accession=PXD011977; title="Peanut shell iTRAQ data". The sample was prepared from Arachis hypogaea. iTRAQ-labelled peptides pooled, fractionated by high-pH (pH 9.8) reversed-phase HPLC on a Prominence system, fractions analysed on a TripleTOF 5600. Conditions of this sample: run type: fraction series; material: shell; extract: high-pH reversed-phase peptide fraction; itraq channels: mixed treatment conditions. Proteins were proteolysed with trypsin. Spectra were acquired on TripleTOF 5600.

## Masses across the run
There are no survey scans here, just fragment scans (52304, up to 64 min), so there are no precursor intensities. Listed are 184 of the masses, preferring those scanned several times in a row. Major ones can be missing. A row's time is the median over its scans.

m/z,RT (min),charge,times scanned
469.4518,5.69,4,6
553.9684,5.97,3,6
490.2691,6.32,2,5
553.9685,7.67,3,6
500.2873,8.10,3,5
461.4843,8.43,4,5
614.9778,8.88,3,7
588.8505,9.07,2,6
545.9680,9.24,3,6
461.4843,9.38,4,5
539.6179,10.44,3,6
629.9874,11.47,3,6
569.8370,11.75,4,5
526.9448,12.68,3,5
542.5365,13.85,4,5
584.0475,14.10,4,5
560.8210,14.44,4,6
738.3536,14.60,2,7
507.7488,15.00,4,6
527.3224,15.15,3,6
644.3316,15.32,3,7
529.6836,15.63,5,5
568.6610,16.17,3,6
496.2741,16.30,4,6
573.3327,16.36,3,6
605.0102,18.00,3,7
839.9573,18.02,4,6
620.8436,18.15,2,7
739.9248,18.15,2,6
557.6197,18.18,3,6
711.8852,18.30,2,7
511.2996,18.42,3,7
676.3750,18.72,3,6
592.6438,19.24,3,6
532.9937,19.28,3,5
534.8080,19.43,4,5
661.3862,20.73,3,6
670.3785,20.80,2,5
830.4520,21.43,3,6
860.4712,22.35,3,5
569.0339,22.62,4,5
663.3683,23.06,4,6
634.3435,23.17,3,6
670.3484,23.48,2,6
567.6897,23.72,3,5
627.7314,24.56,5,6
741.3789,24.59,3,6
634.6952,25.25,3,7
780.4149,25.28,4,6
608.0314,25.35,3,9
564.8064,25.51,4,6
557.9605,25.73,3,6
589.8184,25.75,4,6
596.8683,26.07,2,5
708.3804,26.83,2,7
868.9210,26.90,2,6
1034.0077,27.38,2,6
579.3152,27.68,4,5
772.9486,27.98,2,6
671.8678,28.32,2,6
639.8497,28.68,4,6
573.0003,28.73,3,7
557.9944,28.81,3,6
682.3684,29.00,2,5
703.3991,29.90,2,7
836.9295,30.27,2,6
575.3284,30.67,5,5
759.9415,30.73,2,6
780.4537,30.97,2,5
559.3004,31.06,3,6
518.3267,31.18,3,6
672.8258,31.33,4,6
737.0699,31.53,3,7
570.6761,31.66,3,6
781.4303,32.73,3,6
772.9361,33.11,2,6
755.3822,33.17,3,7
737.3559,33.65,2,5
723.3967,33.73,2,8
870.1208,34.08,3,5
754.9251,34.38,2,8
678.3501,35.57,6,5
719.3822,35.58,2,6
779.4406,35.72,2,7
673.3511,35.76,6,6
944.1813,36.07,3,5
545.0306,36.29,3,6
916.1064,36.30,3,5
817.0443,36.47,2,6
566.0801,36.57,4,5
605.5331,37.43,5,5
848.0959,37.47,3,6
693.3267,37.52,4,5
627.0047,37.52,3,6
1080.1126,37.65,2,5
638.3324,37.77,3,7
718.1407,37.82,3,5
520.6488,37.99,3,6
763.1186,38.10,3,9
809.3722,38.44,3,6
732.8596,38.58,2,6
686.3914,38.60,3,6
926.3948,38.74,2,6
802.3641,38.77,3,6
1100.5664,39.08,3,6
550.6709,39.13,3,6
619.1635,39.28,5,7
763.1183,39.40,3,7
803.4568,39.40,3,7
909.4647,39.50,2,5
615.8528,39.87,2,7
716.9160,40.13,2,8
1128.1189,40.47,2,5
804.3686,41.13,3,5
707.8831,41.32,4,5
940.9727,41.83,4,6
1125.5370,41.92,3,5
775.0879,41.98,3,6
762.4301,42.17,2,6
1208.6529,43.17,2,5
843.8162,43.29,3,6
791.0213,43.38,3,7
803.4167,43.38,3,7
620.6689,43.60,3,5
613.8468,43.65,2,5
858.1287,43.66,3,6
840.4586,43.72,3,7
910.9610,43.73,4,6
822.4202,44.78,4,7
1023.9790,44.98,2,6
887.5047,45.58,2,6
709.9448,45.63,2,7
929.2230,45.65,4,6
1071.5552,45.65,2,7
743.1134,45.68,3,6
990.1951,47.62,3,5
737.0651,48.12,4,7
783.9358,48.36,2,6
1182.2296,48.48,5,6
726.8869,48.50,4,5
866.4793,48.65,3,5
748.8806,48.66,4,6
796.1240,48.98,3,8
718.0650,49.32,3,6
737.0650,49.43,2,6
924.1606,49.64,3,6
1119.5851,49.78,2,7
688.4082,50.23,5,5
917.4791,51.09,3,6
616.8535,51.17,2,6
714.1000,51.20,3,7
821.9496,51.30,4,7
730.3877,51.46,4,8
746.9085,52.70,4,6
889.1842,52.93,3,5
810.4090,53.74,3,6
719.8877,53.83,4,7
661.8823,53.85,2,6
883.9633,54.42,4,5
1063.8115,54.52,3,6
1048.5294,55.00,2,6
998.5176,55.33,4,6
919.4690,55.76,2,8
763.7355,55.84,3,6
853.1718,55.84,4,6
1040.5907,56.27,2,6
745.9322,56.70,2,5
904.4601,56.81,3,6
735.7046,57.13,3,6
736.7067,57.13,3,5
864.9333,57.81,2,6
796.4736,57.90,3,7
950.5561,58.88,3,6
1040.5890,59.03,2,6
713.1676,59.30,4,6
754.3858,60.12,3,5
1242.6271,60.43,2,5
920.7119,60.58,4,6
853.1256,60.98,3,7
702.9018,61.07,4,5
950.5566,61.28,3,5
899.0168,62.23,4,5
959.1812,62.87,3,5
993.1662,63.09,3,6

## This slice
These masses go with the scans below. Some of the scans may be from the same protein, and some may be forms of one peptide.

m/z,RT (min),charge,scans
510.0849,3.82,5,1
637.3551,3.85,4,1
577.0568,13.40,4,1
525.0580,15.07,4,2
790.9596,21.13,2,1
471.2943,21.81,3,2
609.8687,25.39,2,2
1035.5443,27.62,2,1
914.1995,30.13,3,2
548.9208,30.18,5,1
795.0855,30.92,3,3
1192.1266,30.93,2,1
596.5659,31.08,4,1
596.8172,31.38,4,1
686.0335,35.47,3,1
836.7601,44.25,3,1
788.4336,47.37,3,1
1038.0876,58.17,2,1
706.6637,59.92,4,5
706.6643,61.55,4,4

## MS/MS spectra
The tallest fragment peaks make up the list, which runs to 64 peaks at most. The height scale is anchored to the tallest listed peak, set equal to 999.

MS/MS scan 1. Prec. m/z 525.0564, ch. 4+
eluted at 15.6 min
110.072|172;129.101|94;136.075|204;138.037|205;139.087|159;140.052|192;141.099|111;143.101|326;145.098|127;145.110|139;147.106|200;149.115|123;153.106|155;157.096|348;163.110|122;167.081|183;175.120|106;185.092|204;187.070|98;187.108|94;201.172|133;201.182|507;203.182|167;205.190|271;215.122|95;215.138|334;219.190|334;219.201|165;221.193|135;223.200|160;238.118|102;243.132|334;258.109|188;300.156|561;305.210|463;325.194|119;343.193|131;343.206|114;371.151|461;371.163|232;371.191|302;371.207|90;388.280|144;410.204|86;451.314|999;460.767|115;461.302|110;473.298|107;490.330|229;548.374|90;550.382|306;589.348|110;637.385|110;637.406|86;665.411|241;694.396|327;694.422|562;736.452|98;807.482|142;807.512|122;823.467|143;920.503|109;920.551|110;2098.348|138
Peak assignments: y1 (451.314), y2 (550.382), y3 (665.411), y4 (736.452), y5 (823.467), y6 (920.551), y6^2+ (460.767), y10^2+ (807.482), b2 (243.132), b3 (300.156), b4 (371.191), b9^2+ (589.348), a2 (215.138), int(EGA) (258.109), whole tag (305.210)
Best hit: IEGAIGFGK(itraq8)PSADVK(itraq8)
ID confidence: near certain, 99%
Protein: Water stress and hypersensitive response domain-containing protein (Ahy_A07g031510, A0A445C427)

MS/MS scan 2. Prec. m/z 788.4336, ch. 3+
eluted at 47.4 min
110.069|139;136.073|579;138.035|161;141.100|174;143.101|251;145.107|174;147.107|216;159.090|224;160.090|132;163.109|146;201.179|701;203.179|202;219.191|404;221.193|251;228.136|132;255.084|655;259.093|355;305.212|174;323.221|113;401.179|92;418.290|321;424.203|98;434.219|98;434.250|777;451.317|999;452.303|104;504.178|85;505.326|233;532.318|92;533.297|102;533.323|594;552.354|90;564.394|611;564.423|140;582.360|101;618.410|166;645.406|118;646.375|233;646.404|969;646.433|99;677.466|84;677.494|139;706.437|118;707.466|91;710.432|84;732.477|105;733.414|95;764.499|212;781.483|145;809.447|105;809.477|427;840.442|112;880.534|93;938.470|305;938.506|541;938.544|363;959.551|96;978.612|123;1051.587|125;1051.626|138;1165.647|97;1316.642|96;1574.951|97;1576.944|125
Peak assignments: y1 (451.317), y2 (564.394), y3 (677.494), b1 (434.250), b2 (533.323), b3 (646.404), b4 (809.477), b5 (938.506), b6 (1051.587), b7 (1165.647), a2 (505.326), a3 (618.410), int(LN) (228.136), Y immonium (136.073), whole tag (305.212)
Best hit: (itraq8)-EVLYELNDDGFSLLK(itraq8)
ID confidence: near certain, 99%
Protein: AAA+ ATPase domain-containing protein (Ahy_A03g014726, A0A445DYN0)

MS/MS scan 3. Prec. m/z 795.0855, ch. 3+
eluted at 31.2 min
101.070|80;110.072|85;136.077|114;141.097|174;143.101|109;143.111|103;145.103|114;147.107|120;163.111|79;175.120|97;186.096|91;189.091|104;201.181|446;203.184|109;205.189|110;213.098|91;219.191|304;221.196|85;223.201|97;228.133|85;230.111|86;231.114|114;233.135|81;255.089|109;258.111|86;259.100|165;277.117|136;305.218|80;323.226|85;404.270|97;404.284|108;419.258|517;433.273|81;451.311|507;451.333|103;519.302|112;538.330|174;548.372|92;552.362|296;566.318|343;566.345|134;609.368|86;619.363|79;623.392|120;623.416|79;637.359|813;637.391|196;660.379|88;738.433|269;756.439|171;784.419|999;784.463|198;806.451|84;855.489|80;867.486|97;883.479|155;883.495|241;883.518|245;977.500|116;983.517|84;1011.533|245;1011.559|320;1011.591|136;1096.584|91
Peak assignments: y1 (451.311), y2 (552.362), y3 (623.392), y4 (738.433), y5 (867.486), y7 (1096.584), b1 (419.258), b2 (566.318), b3 (637.359), b4 (784.419), b5 (883.495), b6 (1011.559), b3-18 (619.363), a2 (538.330), a3 (609.368), int(VQ) (228.133), int(TQ) (230.111), int(FE) (277.117), Q immonium (101.070)
Best hit: (itraq8)-NFAFVQFETQEDATK(itraq8)
ID confidence: near certain, 99%
Protein: RRM domain-containing protein (Ahy_A06g027706, A0A445CPJ0)

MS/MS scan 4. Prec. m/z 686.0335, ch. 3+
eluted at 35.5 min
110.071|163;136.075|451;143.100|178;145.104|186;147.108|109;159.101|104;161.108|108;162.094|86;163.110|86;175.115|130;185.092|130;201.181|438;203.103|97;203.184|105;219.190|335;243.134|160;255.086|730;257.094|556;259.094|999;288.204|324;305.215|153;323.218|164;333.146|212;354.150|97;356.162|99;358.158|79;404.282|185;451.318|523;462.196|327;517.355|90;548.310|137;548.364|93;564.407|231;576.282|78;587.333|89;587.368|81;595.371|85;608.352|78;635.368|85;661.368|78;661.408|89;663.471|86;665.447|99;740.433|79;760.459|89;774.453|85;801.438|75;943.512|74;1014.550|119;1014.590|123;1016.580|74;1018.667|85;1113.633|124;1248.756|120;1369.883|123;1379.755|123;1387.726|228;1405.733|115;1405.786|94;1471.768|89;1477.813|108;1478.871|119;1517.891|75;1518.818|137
Peak assignments: y1 (175.115), y2 (288.204), y7 (801.438), b2 (548.310), b3 (661.408), b4 (760.459), H immonium (110.071)
Best hit: (itraq8)-WGLVEGGHDVDIADLR
ID confidence: long shot, 30%
Other candidates: anything else (likely, 70%)
Protein: ATP synthase mitochondrial F1 complex assembly factor (Ahy_A10g047226, A0A445B1X5), if the peptide is right

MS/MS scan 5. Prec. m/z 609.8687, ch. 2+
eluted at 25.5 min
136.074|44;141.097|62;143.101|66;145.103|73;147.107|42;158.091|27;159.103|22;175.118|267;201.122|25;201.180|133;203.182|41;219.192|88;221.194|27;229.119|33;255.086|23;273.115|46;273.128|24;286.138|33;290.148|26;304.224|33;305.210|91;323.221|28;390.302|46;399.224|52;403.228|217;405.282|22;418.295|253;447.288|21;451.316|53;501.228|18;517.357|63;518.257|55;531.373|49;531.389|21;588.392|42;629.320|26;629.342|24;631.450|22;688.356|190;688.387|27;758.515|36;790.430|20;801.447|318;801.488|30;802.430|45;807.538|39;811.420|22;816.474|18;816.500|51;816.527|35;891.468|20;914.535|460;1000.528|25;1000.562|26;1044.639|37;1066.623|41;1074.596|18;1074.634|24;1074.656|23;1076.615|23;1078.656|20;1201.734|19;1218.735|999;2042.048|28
Peak assignments: y1 (175.118), y2 (290.148), y3 (403.228), y4 (518.257), y6 (688.356), y7 (801.447), b1 (418.295), b2 (531.373), b3 (588.392), b5 (816.500), b7 (1044.639), y1-17 (158.091), y2-17 (273.115), y4-17 (501.228), a1 (390.302), parent (1218.735), int(GID) (286.138), int(IGID) (399.224), whole tag (305.210)
Best hit: (itraq8)-IIGIDIDR
ID confidence: near certain, 99%
Protein: S-(hydroxymethyl)glutathione dehydrogenase (Ahy_B02g058895, A0A445AFM7)

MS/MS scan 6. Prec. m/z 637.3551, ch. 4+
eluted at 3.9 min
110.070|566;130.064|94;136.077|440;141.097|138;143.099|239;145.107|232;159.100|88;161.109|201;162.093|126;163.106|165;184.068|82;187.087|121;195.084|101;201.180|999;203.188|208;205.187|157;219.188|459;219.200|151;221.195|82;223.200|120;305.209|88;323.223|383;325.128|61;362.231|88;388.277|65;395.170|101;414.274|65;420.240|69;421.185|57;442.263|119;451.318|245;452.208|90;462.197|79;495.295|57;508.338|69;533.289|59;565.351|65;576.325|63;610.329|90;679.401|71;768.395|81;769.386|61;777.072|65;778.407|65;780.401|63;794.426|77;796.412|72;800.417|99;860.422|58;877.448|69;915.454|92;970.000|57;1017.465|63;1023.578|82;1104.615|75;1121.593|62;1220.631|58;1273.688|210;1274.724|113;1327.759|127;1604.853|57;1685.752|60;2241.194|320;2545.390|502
Peak assignments: y1 (451.318), y6 (1327.759), b1 (442.263), b3^2+ (495.295), b4 (1104.615), b5^2+ (610.329), y5-18 (877.448), a1 (414.274), H immonium (110.070), whole tag (305.209)
Best hit: (itraq8)-HK(itraq8)DDDK(itraq8)EEGEK(itraq8)
ID confidence: very likely, 90%
Protein: Water stress and hypersensitive response domain-containing protein (Ahy_A07g031510, A0A445C427)

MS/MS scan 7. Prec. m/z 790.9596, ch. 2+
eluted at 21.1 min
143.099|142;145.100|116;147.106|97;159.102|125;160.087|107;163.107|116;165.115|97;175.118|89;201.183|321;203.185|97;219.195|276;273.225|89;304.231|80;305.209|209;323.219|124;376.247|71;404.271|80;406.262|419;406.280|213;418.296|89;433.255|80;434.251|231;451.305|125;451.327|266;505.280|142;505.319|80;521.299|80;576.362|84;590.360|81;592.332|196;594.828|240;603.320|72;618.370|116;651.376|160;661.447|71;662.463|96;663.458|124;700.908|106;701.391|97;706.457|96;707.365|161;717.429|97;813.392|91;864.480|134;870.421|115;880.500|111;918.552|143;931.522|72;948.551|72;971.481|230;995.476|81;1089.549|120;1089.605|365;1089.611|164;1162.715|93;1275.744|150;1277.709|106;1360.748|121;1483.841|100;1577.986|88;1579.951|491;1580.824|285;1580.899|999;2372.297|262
Peak assignments: nothing assigned
Best hit: no confident match

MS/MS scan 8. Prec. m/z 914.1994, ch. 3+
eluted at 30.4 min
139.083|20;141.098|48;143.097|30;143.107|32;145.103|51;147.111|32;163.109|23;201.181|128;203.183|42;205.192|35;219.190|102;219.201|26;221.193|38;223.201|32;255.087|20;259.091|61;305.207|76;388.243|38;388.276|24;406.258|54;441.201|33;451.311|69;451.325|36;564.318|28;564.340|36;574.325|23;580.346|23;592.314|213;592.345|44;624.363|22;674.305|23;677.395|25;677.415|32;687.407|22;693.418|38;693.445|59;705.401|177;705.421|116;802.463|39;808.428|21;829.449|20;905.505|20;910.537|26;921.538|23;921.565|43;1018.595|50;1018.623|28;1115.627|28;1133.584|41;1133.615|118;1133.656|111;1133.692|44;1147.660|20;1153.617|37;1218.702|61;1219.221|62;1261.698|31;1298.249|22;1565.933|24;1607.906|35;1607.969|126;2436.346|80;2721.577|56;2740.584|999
Peak assignments: y1 (451.325), y3 (693.445), y5 (921.565), y7 (1133.615), y8 (1565.933), y12^2+ (1018.595), b1 (406.258), b3 (592.314), b4 (705.401), b5 (802.463), b9 (1607.969), b11^2+ (910.537), y7-18 (1115.627), b3-18 (574.325), b4-18 (687.407), a3 (564.340), a4 (677.415), parent (2740.584), int(PDID) (441.201), int(PYK(itraq8)PD) (905.505)
Best hit: (itraq8)-TGEIPIPYK(itraq8)PDIDLEK(itraq8)
ID confidence: near certain, 99%
Protein: Water stress and hypersensitive response domain-containing protein (Ahy_A07g031510, A0A445C427)

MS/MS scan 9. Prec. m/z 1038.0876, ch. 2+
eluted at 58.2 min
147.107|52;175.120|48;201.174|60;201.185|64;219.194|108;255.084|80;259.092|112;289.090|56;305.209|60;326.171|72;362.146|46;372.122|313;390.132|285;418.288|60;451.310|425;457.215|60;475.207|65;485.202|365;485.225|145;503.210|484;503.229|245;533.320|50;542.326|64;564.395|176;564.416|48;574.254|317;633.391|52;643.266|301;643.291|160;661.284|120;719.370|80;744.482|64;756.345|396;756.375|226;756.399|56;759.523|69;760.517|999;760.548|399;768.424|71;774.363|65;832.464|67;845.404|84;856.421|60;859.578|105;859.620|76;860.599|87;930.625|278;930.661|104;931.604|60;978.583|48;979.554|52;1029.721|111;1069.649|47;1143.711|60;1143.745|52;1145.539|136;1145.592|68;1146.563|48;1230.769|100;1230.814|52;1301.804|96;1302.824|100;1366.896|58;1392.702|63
Peak assignments: y1 (451.310), y2 (564.395), y4 (760.517), y5 (859.578), y6 (930.625), y8 (1143.745), y9 (1230.769), y10 (1301.804), b2 (289.090), b3 (390.132), b4 (503.210), b5 (574.254), b6 (661.284), b7 (774.363), b8 (845.404), b11 (1145.539), b3-18 (372.122), b4-18 (485.202), b6-18 (643.266), b7-18 (756.375), whole tag (305.209)
Best hit: (ac)-MDTIASIASNVAVPVLK(itraq8)
ID confidence: near certain, 99%
Protein: AAA+ ATPase domain-containing protein (Ahy_A03g014726, A0A445DYN0)

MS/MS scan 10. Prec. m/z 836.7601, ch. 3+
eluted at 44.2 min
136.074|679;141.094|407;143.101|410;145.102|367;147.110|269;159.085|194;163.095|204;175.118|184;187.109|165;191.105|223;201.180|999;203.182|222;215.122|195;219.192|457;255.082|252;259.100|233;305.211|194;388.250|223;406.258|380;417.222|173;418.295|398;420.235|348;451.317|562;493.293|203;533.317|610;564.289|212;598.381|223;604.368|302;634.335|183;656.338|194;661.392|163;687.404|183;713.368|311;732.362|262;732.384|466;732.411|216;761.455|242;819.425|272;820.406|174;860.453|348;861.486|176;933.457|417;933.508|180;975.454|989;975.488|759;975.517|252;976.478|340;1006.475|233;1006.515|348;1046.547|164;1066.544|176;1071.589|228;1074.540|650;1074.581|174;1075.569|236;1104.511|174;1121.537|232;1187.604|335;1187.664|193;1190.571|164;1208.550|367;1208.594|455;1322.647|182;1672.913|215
Peak assignments: y1 (175.118), y4 (417.222), y5 (564.289), y7 (732.384), y8 (819.425), y9 (933.457), y11 (1121.537), y12 (1208.550), b1 (406.258), b2 (493.293), b4 (713.368), b5 (860.453), b6 (975.488), b7 (1074.540), b8 (1187.604), y11-17 (1104.511), y12-18 (1190.571), a7 (1046.547), Y immonium (136.074), whole tag (305.211)
Best hit: (itraq8)-TSYGFDVLLSSTNSPAFNAGR
ID confidence: near certain, 99%
Protein: photosystem I (Ahy_A08g038877, A0A445BUL7)

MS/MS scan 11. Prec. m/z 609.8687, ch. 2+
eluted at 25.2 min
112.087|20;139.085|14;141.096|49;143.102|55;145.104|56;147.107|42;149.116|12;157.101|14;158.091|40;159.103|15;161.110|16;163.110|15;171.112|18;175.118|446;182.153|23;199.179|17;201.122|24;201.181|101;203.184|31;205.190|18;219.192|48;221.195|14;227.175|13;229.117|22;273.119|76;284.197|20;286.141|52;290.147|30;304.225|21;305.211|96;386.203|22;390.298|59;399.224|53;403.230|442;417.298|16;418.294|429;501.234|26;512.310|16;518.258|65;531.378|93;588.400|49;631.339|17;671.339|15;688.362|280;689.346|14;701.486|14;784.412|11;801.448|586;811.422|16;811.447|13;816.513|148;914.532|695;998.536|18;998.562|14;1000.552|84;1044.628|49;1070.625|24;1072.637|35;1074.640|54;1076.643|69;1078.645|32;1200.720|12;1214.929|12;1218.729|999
Same precursor as scan 5 and at about the same time. Recurring here: that scan's b5, b7, y1, y2, y3, y4, y6 and y7.
Peak assignments: y1 (175.118), y2 (290.147), y3 (403.230), y4 (518.258), y5 (631.339), y6 (688.362), y7 (801.448), b1 (418.294), b2 (531.378), b3 (588.400), b4 (701.486), b5 (816.513), b7 (1044.628), y1-17 (158.091), y2-17 (273.119), y3-17 (386.203), y4-17 (501.234), y6-17 (671.339), y7-17 (784.412), a1 (390.298), parent (1218.729), int(IG) (171.112), int(ID-28) (201.122), int(ID) (229.117), int(IGI) (284.197), int(GID) (286.141), int(IGID) (399.224), R-17 immonium (112.087), whole tag (305.211)
Best hit: (itraq8)-IIGIDIDR
ID confidence: near certain, 99%
Protein: S-(hydroxymethyl)glutathione dehydrogenase (Ahy_B02g058895, A0A445AFM7)

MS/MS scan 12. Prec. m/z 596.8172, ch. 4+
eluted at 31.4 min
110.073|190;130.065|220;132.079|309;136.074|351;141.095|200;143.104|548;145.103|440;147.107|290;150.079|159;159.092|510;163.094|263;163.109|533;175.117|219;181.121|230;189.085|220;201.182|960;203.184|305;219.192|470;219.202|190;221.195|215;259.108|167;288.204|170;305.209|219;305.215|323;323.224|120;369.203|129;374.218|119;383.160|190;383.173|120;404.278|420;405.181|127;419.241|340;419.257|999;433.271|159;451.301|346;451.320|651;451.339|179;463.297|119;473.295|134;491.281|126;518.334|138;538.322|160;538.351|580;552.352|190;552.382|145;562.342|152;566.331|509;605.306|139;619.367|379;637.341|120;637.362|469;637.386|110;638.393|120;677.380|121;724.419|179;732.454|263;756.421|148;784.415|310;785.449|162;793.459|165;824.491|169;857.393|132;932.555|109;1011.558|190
Peak assignments: y1 (451.320), b1 (419.257), b2 (566.331), b3 (637.362), b6 (1011.558), whole tag (305.215)
Best hit: (itraq8)-NFAFVQFETQEDATK(itraq8) with an M+1 precursor
ID confidence: toss-up, 55%
Other candidates: anything else (toss-up, 45%)
Protein: RRM domain-containing protein (Ahy_A06g027706, A0A445CPJ0), if the peptide is right

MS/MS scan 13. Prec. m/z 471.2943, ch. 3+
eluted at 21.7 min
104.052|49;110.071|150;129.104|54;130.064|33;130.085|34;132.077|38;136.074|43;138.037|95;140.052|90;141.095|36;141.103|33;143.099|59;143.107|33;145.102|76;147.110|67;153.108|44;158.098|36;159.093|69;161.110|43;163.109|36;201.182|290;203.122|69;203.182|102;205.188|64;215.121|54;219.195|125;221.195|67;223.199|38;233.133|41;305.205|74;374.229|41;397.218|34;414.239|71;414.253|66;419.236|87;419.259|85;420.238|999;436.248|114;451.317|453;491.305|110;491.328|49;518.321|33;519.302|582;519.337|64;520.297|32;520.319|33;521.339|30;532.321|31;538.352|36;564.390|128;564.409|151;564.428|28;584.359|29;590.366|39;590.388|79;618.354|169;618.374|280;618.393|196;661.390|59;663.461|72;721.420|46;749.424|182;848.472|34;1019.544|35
Peak assignments: y1 (451.317), y2 (564.409), y3 (663.461), b1 (420.238), b2 (519.302), b3 (618.374), b4 (749.424), b5 (848.472), a2 (491.305), a3 (590.388), a4 (721.420), M immonium (104.052)
Best hit: (itraq8)-DVVMVLK(itraq8)
ID confidence: very likely, 85%
Other candidates: anything else (long shot, 15%)
Protein: Large ribosomal subunit protein uL10c (Ahy_A01g001343, A0A445ENA6)

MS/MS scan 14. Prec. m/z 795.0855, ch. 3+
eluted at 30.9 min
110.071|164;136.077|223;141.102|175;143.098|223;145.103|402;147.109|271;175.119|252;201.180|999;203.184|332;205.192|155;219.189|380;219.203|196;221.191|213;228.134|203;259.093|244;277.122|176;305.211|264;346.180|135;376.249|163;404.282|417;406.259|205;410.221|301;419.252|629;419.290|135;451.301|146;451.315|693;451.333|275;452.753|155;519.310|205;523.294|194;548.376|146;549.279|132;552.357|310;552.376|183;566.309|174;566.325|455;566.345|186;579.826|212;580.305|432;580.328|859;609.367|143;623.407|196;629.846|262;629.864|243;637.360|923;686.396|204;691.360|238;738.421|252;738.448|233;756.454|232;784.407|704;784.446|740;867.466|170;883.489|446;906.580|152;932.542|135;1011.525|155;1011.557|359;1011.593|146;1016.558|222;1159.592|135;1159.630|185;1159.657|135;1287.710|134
The same precursor as scan 3 and at about the same time. The peaks in common include scan 3's b3, b5, b6, y1, y2, y3, y4 and y5.
Peak assignments: y1 (451.315), y2 (552.357), y3 (623.407), y4 (738.421), y5 (867.466), b1 (419.252), b2 (566.325), b3 (637.360), b5 (883.489), b6 (1011.557), a3 (609.367), whole tag (305.211)
Best hit: (itraq8)-NFAFVQFETQEDATK(itraq8)
ID confidence: near certain, 99%
Protein: RRM domain-containing protein (Ahy_A06g027706, A0A445CPJ0)

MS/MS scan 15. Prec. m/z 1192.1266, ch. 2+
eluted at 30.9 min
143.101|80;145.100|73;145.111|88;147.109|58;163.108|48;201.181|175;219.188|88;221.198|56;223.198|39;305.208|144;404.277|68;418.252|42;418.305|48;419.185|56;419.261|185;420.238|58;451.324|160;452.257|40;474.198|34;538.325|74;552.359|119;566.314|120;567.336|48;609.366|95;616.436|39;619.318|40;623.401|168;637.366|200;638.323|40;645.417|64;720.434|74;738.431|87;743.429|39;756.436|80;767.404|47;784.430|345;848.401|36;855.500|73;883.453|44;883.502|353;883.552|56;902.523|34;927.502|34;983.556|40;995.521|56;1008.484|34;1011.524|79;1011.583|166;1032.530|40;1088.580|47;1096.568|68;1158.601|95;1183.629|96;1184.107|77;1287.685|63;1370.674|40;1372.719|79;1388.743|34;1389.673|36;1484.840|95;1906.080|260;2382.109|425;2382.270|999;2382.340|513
The same neutral mass as scan 3, in a different charge state and at about the same time. Shared peaks include that scan's b2, b3, b4, b5, y2, y3, y4 and y7.
Peak assignments: y1 (451.324), y2 (552.359), y3 (623.401), y4 (738.431), y6 (995.521), y7 (1096.568), b1 (419.261), b2 (566.314), b3 (637.366), b4 (784.430), b5 (883.502), b8 (1287.685), b4-17 (767.404), a2 (538.325), a3 (609.366), a4 (756.436), a5 (855.500), parent-17^2+ (1183.629)
Best hit: (itraq8)-NFAFVQFETQEDATK(itraq8)
ID confidence: near certain, 99%
Protein: RRM domain-containing protein (Ahy_A06g027706, A0A445CPJ0)

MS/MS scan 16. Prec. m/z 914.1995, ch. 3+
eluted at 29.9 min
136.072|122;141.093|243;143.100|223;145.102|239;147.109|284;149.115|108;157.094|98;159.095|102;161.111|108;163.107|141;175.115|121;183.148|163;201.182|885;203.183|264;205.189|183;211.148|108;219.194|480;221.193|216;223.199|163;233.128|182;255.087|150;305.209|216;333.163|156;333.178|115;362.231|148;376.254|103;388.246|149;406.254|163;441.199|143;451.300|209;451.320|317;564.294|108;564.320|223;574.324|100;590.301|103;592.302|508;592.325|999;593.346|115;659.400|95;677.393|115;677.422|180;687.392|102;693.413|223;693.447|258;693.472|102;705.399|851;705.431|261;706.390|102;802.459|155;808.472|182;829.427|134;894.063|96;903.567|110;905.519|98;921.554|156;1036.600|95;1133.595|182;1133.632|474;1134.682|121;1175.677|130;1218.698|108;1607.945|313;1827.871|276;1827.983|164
Same precursor as scan 8 and at about the same time. Recurring here: scan 8's b3, b4, b5, b9, y1, y3, y5 and y7.
Peak assignments: y1 (451.320), y3 (693.447), y4 (808.472), y5 (921.554), y6 (1036.600), y7 (1133.632), b1 (406.254), b3 (592.325), b4 (705.399), b5 (802.459), b8 (1175.677), b9 (1607.945), b3-18 (574.324), b4-18 (687.392), a3 (564.320), int(PDID) (441.199)
Best hit: (itraq8)-TGEIPIPYK(itraq8)PDIDLEK(itraq8)
ID confidence: near certain, 99%
Protein: Water stress and hypersensitive response domain-containing protein (Ahy_A07g031510, A0A445C427)

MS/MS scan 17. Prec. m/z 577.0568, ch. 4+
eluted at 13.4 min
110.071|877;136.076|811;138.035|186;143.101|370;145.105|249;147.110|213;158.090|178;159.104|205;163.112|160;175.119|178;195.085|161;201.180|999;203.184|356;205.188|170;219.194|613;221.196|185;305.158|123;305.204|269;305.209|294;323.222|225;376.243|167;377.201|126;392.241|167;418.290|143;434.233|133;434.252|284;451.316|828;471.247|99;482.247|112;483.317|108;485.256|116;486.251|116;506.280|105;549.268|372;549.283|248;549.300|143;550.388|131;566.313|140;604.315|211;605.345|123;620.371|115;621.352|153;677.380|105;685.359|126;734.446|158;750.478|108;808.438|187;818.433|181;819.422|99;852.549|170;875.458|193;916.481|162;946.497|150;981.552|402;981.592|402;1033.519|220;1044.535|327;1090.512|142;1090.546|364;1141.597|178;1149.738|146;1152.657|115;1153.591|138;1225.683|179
Peak assignments: y1 (175.119), y3 (485.256), y6 (818.433), y7 (875.458), y8 (946.497), y9 (1033.519), y10 (1090.546), b1 (434.252), b2 (549.283), b3 (981.592), y1-17 (158.090), y2-17 (305.158), H immonium (110.071), Y immonium (136.076)
Best hit: (itraq8)-EDK(itraq8)PHGSAGGLYYFR
ID confidence: near certain, 99%
Protein: Uncharacterized protein (Ahy_B05g076064, A0A444Z2V2)

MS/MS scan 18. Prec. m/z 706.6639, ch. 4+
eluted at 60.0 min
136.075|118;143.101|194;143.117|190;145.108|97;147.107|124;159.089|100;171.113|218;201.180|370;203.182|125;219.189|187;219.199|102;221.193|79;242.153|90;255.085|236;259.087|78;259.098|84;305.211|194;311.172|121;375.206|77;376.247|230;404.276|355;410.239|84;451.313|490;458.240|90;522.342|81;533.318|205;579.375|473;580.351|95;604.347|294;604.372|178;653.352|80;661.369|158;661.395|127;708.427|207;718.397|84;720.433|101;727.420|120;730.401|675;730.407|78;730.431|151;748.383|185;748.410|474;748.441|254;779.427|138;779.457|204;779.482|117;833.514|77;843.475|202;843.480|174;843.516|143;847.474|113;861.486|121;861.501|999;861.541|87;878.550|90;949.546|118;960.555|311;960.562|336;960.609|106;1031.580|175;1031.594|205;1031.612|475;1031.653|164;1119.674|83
Peak assignments: y1 (451.313), y3 (579.375), y4 (708.427), y5 (779.457), y7 (949.546), y9 (1119.674), b1 (404.276), b2 (533.318), b3 (604.372), b4 (661.395), b5 (748.410), b6 (861.501), b7 (960.562), b8 (1031.612), b5-18 (730.401), b6-18 (843.480), int(VA-28) (143.117), int(VA) (171.113), whole tag (305.211)
Best hit: (itraq8)-VEAGSIVAVFGLGTVGLAVAEGAK(itraq8)
ID confidence: near certain, 99%
Protein: S-(hydroxymethyl)glutathione dehydrogenase (Ahy_B02g058895, A0A445AFM7)

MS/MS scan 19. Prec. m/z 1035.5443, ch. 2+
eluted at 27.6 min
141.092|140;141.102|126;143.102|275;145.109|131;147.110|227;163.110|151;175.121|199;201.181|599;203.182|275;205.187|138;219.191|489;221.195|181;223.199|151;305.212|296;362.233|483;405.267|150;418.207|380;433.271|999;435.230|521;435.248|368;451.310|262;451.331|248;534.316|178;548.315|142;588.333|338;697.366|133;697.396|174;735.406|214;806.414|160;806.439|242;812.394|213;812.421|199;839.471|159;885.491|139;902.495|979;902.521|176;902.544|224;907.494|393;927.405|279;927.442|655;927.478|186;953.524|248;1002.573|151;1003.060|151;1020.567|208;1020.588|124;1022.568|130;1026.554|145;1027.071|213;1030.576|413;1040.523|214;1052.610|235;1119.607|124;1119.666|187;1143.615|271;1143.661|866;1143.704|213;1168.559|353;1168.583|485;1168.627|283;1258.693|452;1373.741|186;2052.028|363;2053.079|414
Peak assignments: y1 (175.121), y3 (435.230), y4 (548.315), y8 (902.521), y9 (1030.576), y10 (1143.661), y11 (1258.693), y12 (1373.741), b1 (433.271), b2 (534.316), b3 (697.396), b4 (812.421), b5 (927.442), b6 (1040.523), b7 (1168.583), y3-17 (418.207), y8-17 (885.491), parent-18^2+ (1026.554), whole tag (305.212)
Best hit: (itraq8)-QTYDDIQPGSIIPYR
ID confidence: near certain, 99%
Protein: Water stress and hypersensitive response domain-containing protein (Ahy_A07g031510, A0A445C427)

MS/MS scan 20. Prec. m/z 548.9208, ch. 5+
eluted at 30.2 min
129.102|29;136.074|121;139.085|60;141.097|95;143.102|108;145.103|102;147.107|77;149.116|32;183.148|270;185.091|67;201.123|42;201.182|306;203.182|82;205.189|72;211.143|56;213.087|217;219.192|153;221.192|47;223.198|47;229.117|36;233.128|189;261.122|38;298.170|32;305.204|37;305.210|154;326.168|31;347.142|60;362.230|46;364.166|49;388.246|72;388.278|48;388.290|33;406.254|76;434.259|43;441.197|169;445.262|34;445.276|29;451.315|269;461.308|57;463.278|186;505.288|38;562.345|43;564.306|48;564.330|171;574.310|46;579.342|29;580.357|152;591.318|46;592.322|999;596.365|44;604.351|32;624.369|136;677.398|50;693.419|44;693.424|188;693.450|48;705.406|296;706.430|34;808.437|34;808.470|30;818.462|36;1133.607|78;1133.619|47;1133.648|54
The same neutral mass as scan 8, in a different charge state and at about the same time. Recurring here: scan 8's b1, b3, b4, y1 and y3.
Peak assignments: y1 (451.315), y2 (580.357), y3 (693.450), y4 (808.470), y7 (1133.648), b1 (406.254), b2 (463.278), b3 (592.322), b4 (705.406), y2-18 (562.345), b2-18 (445.276), b3-18 (574.310), a3 (564.330), int(PDI) (326.168), int(PDID) (441.197), int(PYK(itraq8)) (693.419), Y immonium (136.074), whole tag (305.210)
Best hit: (itraq8)-TGEIPIPYK(itraq8)PDIDLEK(itraq8)
ID confidence: near certain, 99%
Protein: Water stress and hypersensitive response domain-containing protein (Ahy_A07g031510, A0A445C427)

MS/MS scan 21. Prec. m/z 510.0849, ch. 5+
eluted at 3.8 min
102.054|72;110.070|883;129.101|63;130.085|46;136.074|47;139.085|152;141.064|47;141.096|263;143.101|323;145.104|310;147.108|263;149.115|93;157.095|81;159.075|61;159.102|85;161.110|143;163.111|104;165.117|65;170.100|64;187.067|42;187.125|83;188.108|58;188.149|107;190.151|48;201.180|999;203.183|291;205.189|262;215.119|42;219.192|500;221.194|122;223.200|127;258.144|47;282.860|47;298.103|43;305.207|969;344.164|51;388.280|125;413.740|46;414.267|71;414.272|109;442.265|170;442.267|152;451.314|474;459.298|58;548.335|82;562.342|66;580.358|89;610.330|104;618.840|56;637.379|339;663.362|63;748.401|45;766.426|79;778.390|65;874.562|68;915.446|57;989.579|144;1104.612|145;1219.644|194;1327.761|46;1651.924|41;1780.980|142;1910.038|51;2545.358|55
Same neutral mass as scan 6, in a different charge state and at about the same time. Shared peaks include scan 6's b1, b4, b5^2+, y1 and y6.
Peak assignments: y1 (451.314), y2 (580.358), y3 (637.379), y4 (766.426), y6 (1327.761), b1 (442.267), b2 (874.562), b3 (989.579), b4 (1104.612), b5 (1219.644), b5^2+ (610.330), b6 (1651.924), b7 (1780.980), b8 (1910.038), y2-18 (562.342), y4-18 (748.401), a1 (414.272), E immonium (102.054), H immonium (110.070)
Best hit: (itraq8)-HK(itraq8)DDDK(itraq8)EEGEK(itraq8)
ID confidence: near certain, 99%
Protein: Water stress and hypersensitive response domain-containing protein (Ahy_A07g031510, A0A445C427)

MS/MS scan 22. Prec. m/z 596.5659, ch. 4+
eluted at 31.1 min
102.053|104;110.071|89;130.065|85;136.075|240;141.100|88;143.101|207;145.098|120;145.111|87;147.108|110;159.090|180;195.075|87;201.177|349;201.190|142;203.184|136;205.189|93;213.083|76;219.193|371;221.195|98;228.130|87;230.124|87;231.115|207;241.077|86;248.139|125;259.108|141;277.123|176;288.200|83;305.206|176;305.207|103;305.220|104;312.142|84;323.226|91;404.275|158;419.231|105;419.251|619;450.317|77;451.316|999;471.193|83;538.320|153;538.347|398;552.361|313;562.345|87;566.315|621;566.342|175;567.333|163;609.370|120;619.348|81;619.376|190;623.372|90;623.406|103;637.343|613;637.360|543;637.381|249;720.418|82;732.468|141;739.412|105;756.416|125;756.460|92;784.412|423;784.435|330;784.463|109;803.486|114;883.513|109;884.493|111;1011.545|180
Same neutral mass as scan 3, in a different charge state and at about the same time. The peaks in common include scan 3's b2, b3, b4, b5, b6, y1, y2 and y3.
Peak assignments: y1 (451.316), y2 (552.361), y3 (623.406), b1 (419.251), b2 (566.315), b3 (637.360), b4 (784.435), b5 (883.513), b6 (1011.545), y4-18 (720.418), b3-18 (619.348), a2 (538.320), a3 (609.370), E immonium (102.053)
Best hit: (itraq8)-NFAFVQFETQEDATK(itraq8)
ID confidence: near certain, 99%
Protein: RRM domain-containing protein (Ahy_A06g027706, A0A445CPJ0)

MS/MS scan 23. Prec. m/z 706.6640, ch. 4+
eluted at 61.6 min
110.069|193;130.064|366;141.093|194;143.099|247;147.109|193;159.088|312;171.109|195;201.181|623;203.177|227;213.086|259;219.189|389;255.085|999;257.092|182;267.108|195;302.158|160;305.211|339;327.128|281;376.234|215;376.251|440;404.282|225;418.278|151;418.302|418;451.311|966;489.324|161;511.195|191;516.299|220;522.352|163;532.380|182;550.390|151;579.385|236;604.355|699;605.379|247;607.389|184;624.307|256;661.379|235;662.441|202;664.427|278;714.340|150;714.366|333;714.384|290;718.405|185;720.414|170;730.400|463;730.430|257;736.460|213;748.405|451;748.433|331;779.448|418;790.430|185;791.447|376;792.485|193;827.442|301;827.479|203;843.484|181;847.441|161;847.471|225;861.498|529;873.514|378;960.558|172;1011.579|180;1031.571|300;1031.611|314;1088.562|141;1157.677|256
Same precursor as scan 18, but 2 min later. Shared peaks include scan 18's b4, b5, b6, b7, b8, y1, y3 and y5.
Peak assignments: y1 (451.311), y2 (522.352), y3 (579.385), y5 (779.448), y15^2+ (847.471), b1 (404.282), b3 (604.355), b4 (661.379), b5 (748.405), b6 (861.498), b7 (960.558), b8 (1031.611), b5-18 (730.400), b6-18 (843.484), a5 (720.414), whole tag (305.211)
Best hit: (itraq8)-VEAGSIVAVFGLGTVGLAVAEGAK(itraq8)
ID confidence: very likely, 90%
Protein: S-(hydroxymethyl)glutathione dehydrogenase (Ahy_B02g058895, A0A445AFM7)

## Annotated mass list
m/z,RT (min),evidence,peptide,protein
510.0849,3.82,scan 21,(itraq8)-HK(itraq8)DDDK(itraq8)EEGEK(itraq8),Water stress and hypersensitive response domain-containing protein (A0A445C427)
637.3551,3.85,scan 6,(itraq8)-HK(itraq8)DDDK(itraq8)EEGEK(itraq8),Water stress and hypersensitive response domain-containing protein (A0A445C427)
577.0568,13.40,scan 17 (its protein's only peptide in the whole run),(itraq8)-EDK(itraq8)PHGSAGGLYYFR,Uncharacterized protein (A0A444Z2V2) (rests on one peptide)
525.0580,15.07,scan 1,IEGAIGFGK(itraq8)PSADVK(itraq8),Water stress and hypersensitive response domain-containing protein (A0A445C427)
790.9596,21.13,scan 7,unlabelled,-
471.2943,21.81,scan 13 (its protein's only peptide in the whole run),(itraq8)-DVVMVLK(itraq8),Large ribosomal subunit protein uL10c (A0A445ENA6) (rests on one peptide)
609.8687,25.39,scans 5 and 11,(itraq8)-IIGIDIDR,S-(hydroxymethyl)glutathione dehydrogenase (A0A445AFM7)
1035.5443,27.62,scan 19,(itraq8)-QTYDDIQPGSIIPYR,Water stress and hypersensitive response domain-containing protein (A0A445C427)
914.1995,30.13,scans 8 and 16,(itraq8)-TGEIPIPYK(itraq8)PDIDLEK(itraq8),Water stress and hypersensitive response domain-containing protein (A0A445C427)
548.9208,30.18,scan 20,(itraq8)-TGEIPIPYK(itraq8)PDIDLEK(itraq8),Water stress and hypersensitive response domain-containing protein (A0A445C427)
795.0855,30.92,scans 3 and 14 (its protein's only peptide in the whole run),(itraq8)-NFAFVQFETQEDATK(itraq8),RRM domain-containing protein (A0A445CPJ0) (rests on one peptide)
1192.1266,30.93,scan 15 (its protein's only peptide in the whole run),(itraq8)-NFAFVQFETQEDATK(itraq8),RRM domain-containing protein (A0A445CPJ0) (rests on one peptide)
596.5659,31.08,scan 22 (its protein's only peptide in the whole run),(itraq8)-NFAFVQFETQEDATK(itraq8),RRM domain-containing protein (A0A445CPJ0) (rests on one peptide)
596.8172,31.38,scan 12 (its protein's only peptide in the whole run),(itraq8)-NFAFVQFETQEDATK(itraq8) with an M+1 precursor (uncertain),"RRM domain-containing protein (A0A445CPJ0), if the peptide is right (rests on one peptide)"
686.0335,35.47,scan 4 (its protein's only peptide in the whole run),(itraq8)-WGLVEGGHDVDIADLR (only a guess),"ATP synthase mitochondrial F1 complex assembly factor (A0A445B1X5), if the peptide is right (rests on one peptide)"
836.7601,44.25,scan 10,(itraq8)-TSYGFDVLLSSTNSPAFNAGR,photosystem I (A0A445BUL7)
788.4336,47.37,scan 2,(itraq8)-EVLYELNDDGFSLLK(itraq8),AAA+ ATPase domain-containing protein (A0A445DYN0)
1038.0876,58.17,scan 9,(ac)-MDTIASIASNVAVPVLK(itraq8),AAA+ ATPase domain-containing protein (A0A445DYN0)
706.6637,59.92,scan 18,(itraq8)-VEAGSIVAVFGLGTVGLAVAEGAK(itraq8),S-(hydroxymethyl)glutathione dehydrogenase (A0A445AFM7)
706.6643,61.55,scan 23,(itraq8)-VEAGSIVAVFGLGTVGLAVAEGAK(itraq8),S-(hydroxymethyl)glutathione dehydrogenase (A0A445AFM7)

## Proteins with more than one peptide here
- Scans 1, 6, 8, 16, 19, 20 and 21: 4 peptides of Water stress and hypersensitive response domain-containing protein (Ahy_A07g031510, A0A445C427). These scans cover residues 19-29, 47-61, 137-151 and 173-188 of its 324 residues.
- Scans 2 and 9: 2 peptides of AAA+ ATPase domain-containing protein (Ahy_A03g014726, A0A445DYN0). These scans cover residues 1-17 and 755-769 of its 1287 residues.
- Scans 5, 11, 18 and 23: 2 peptides of S-(hydroxymethyl)glutathione dehydrogenase (Ahy_B02g058895, A0A445AFM7). These scans cover residues 192-215 and 222-229 of its 379 residues.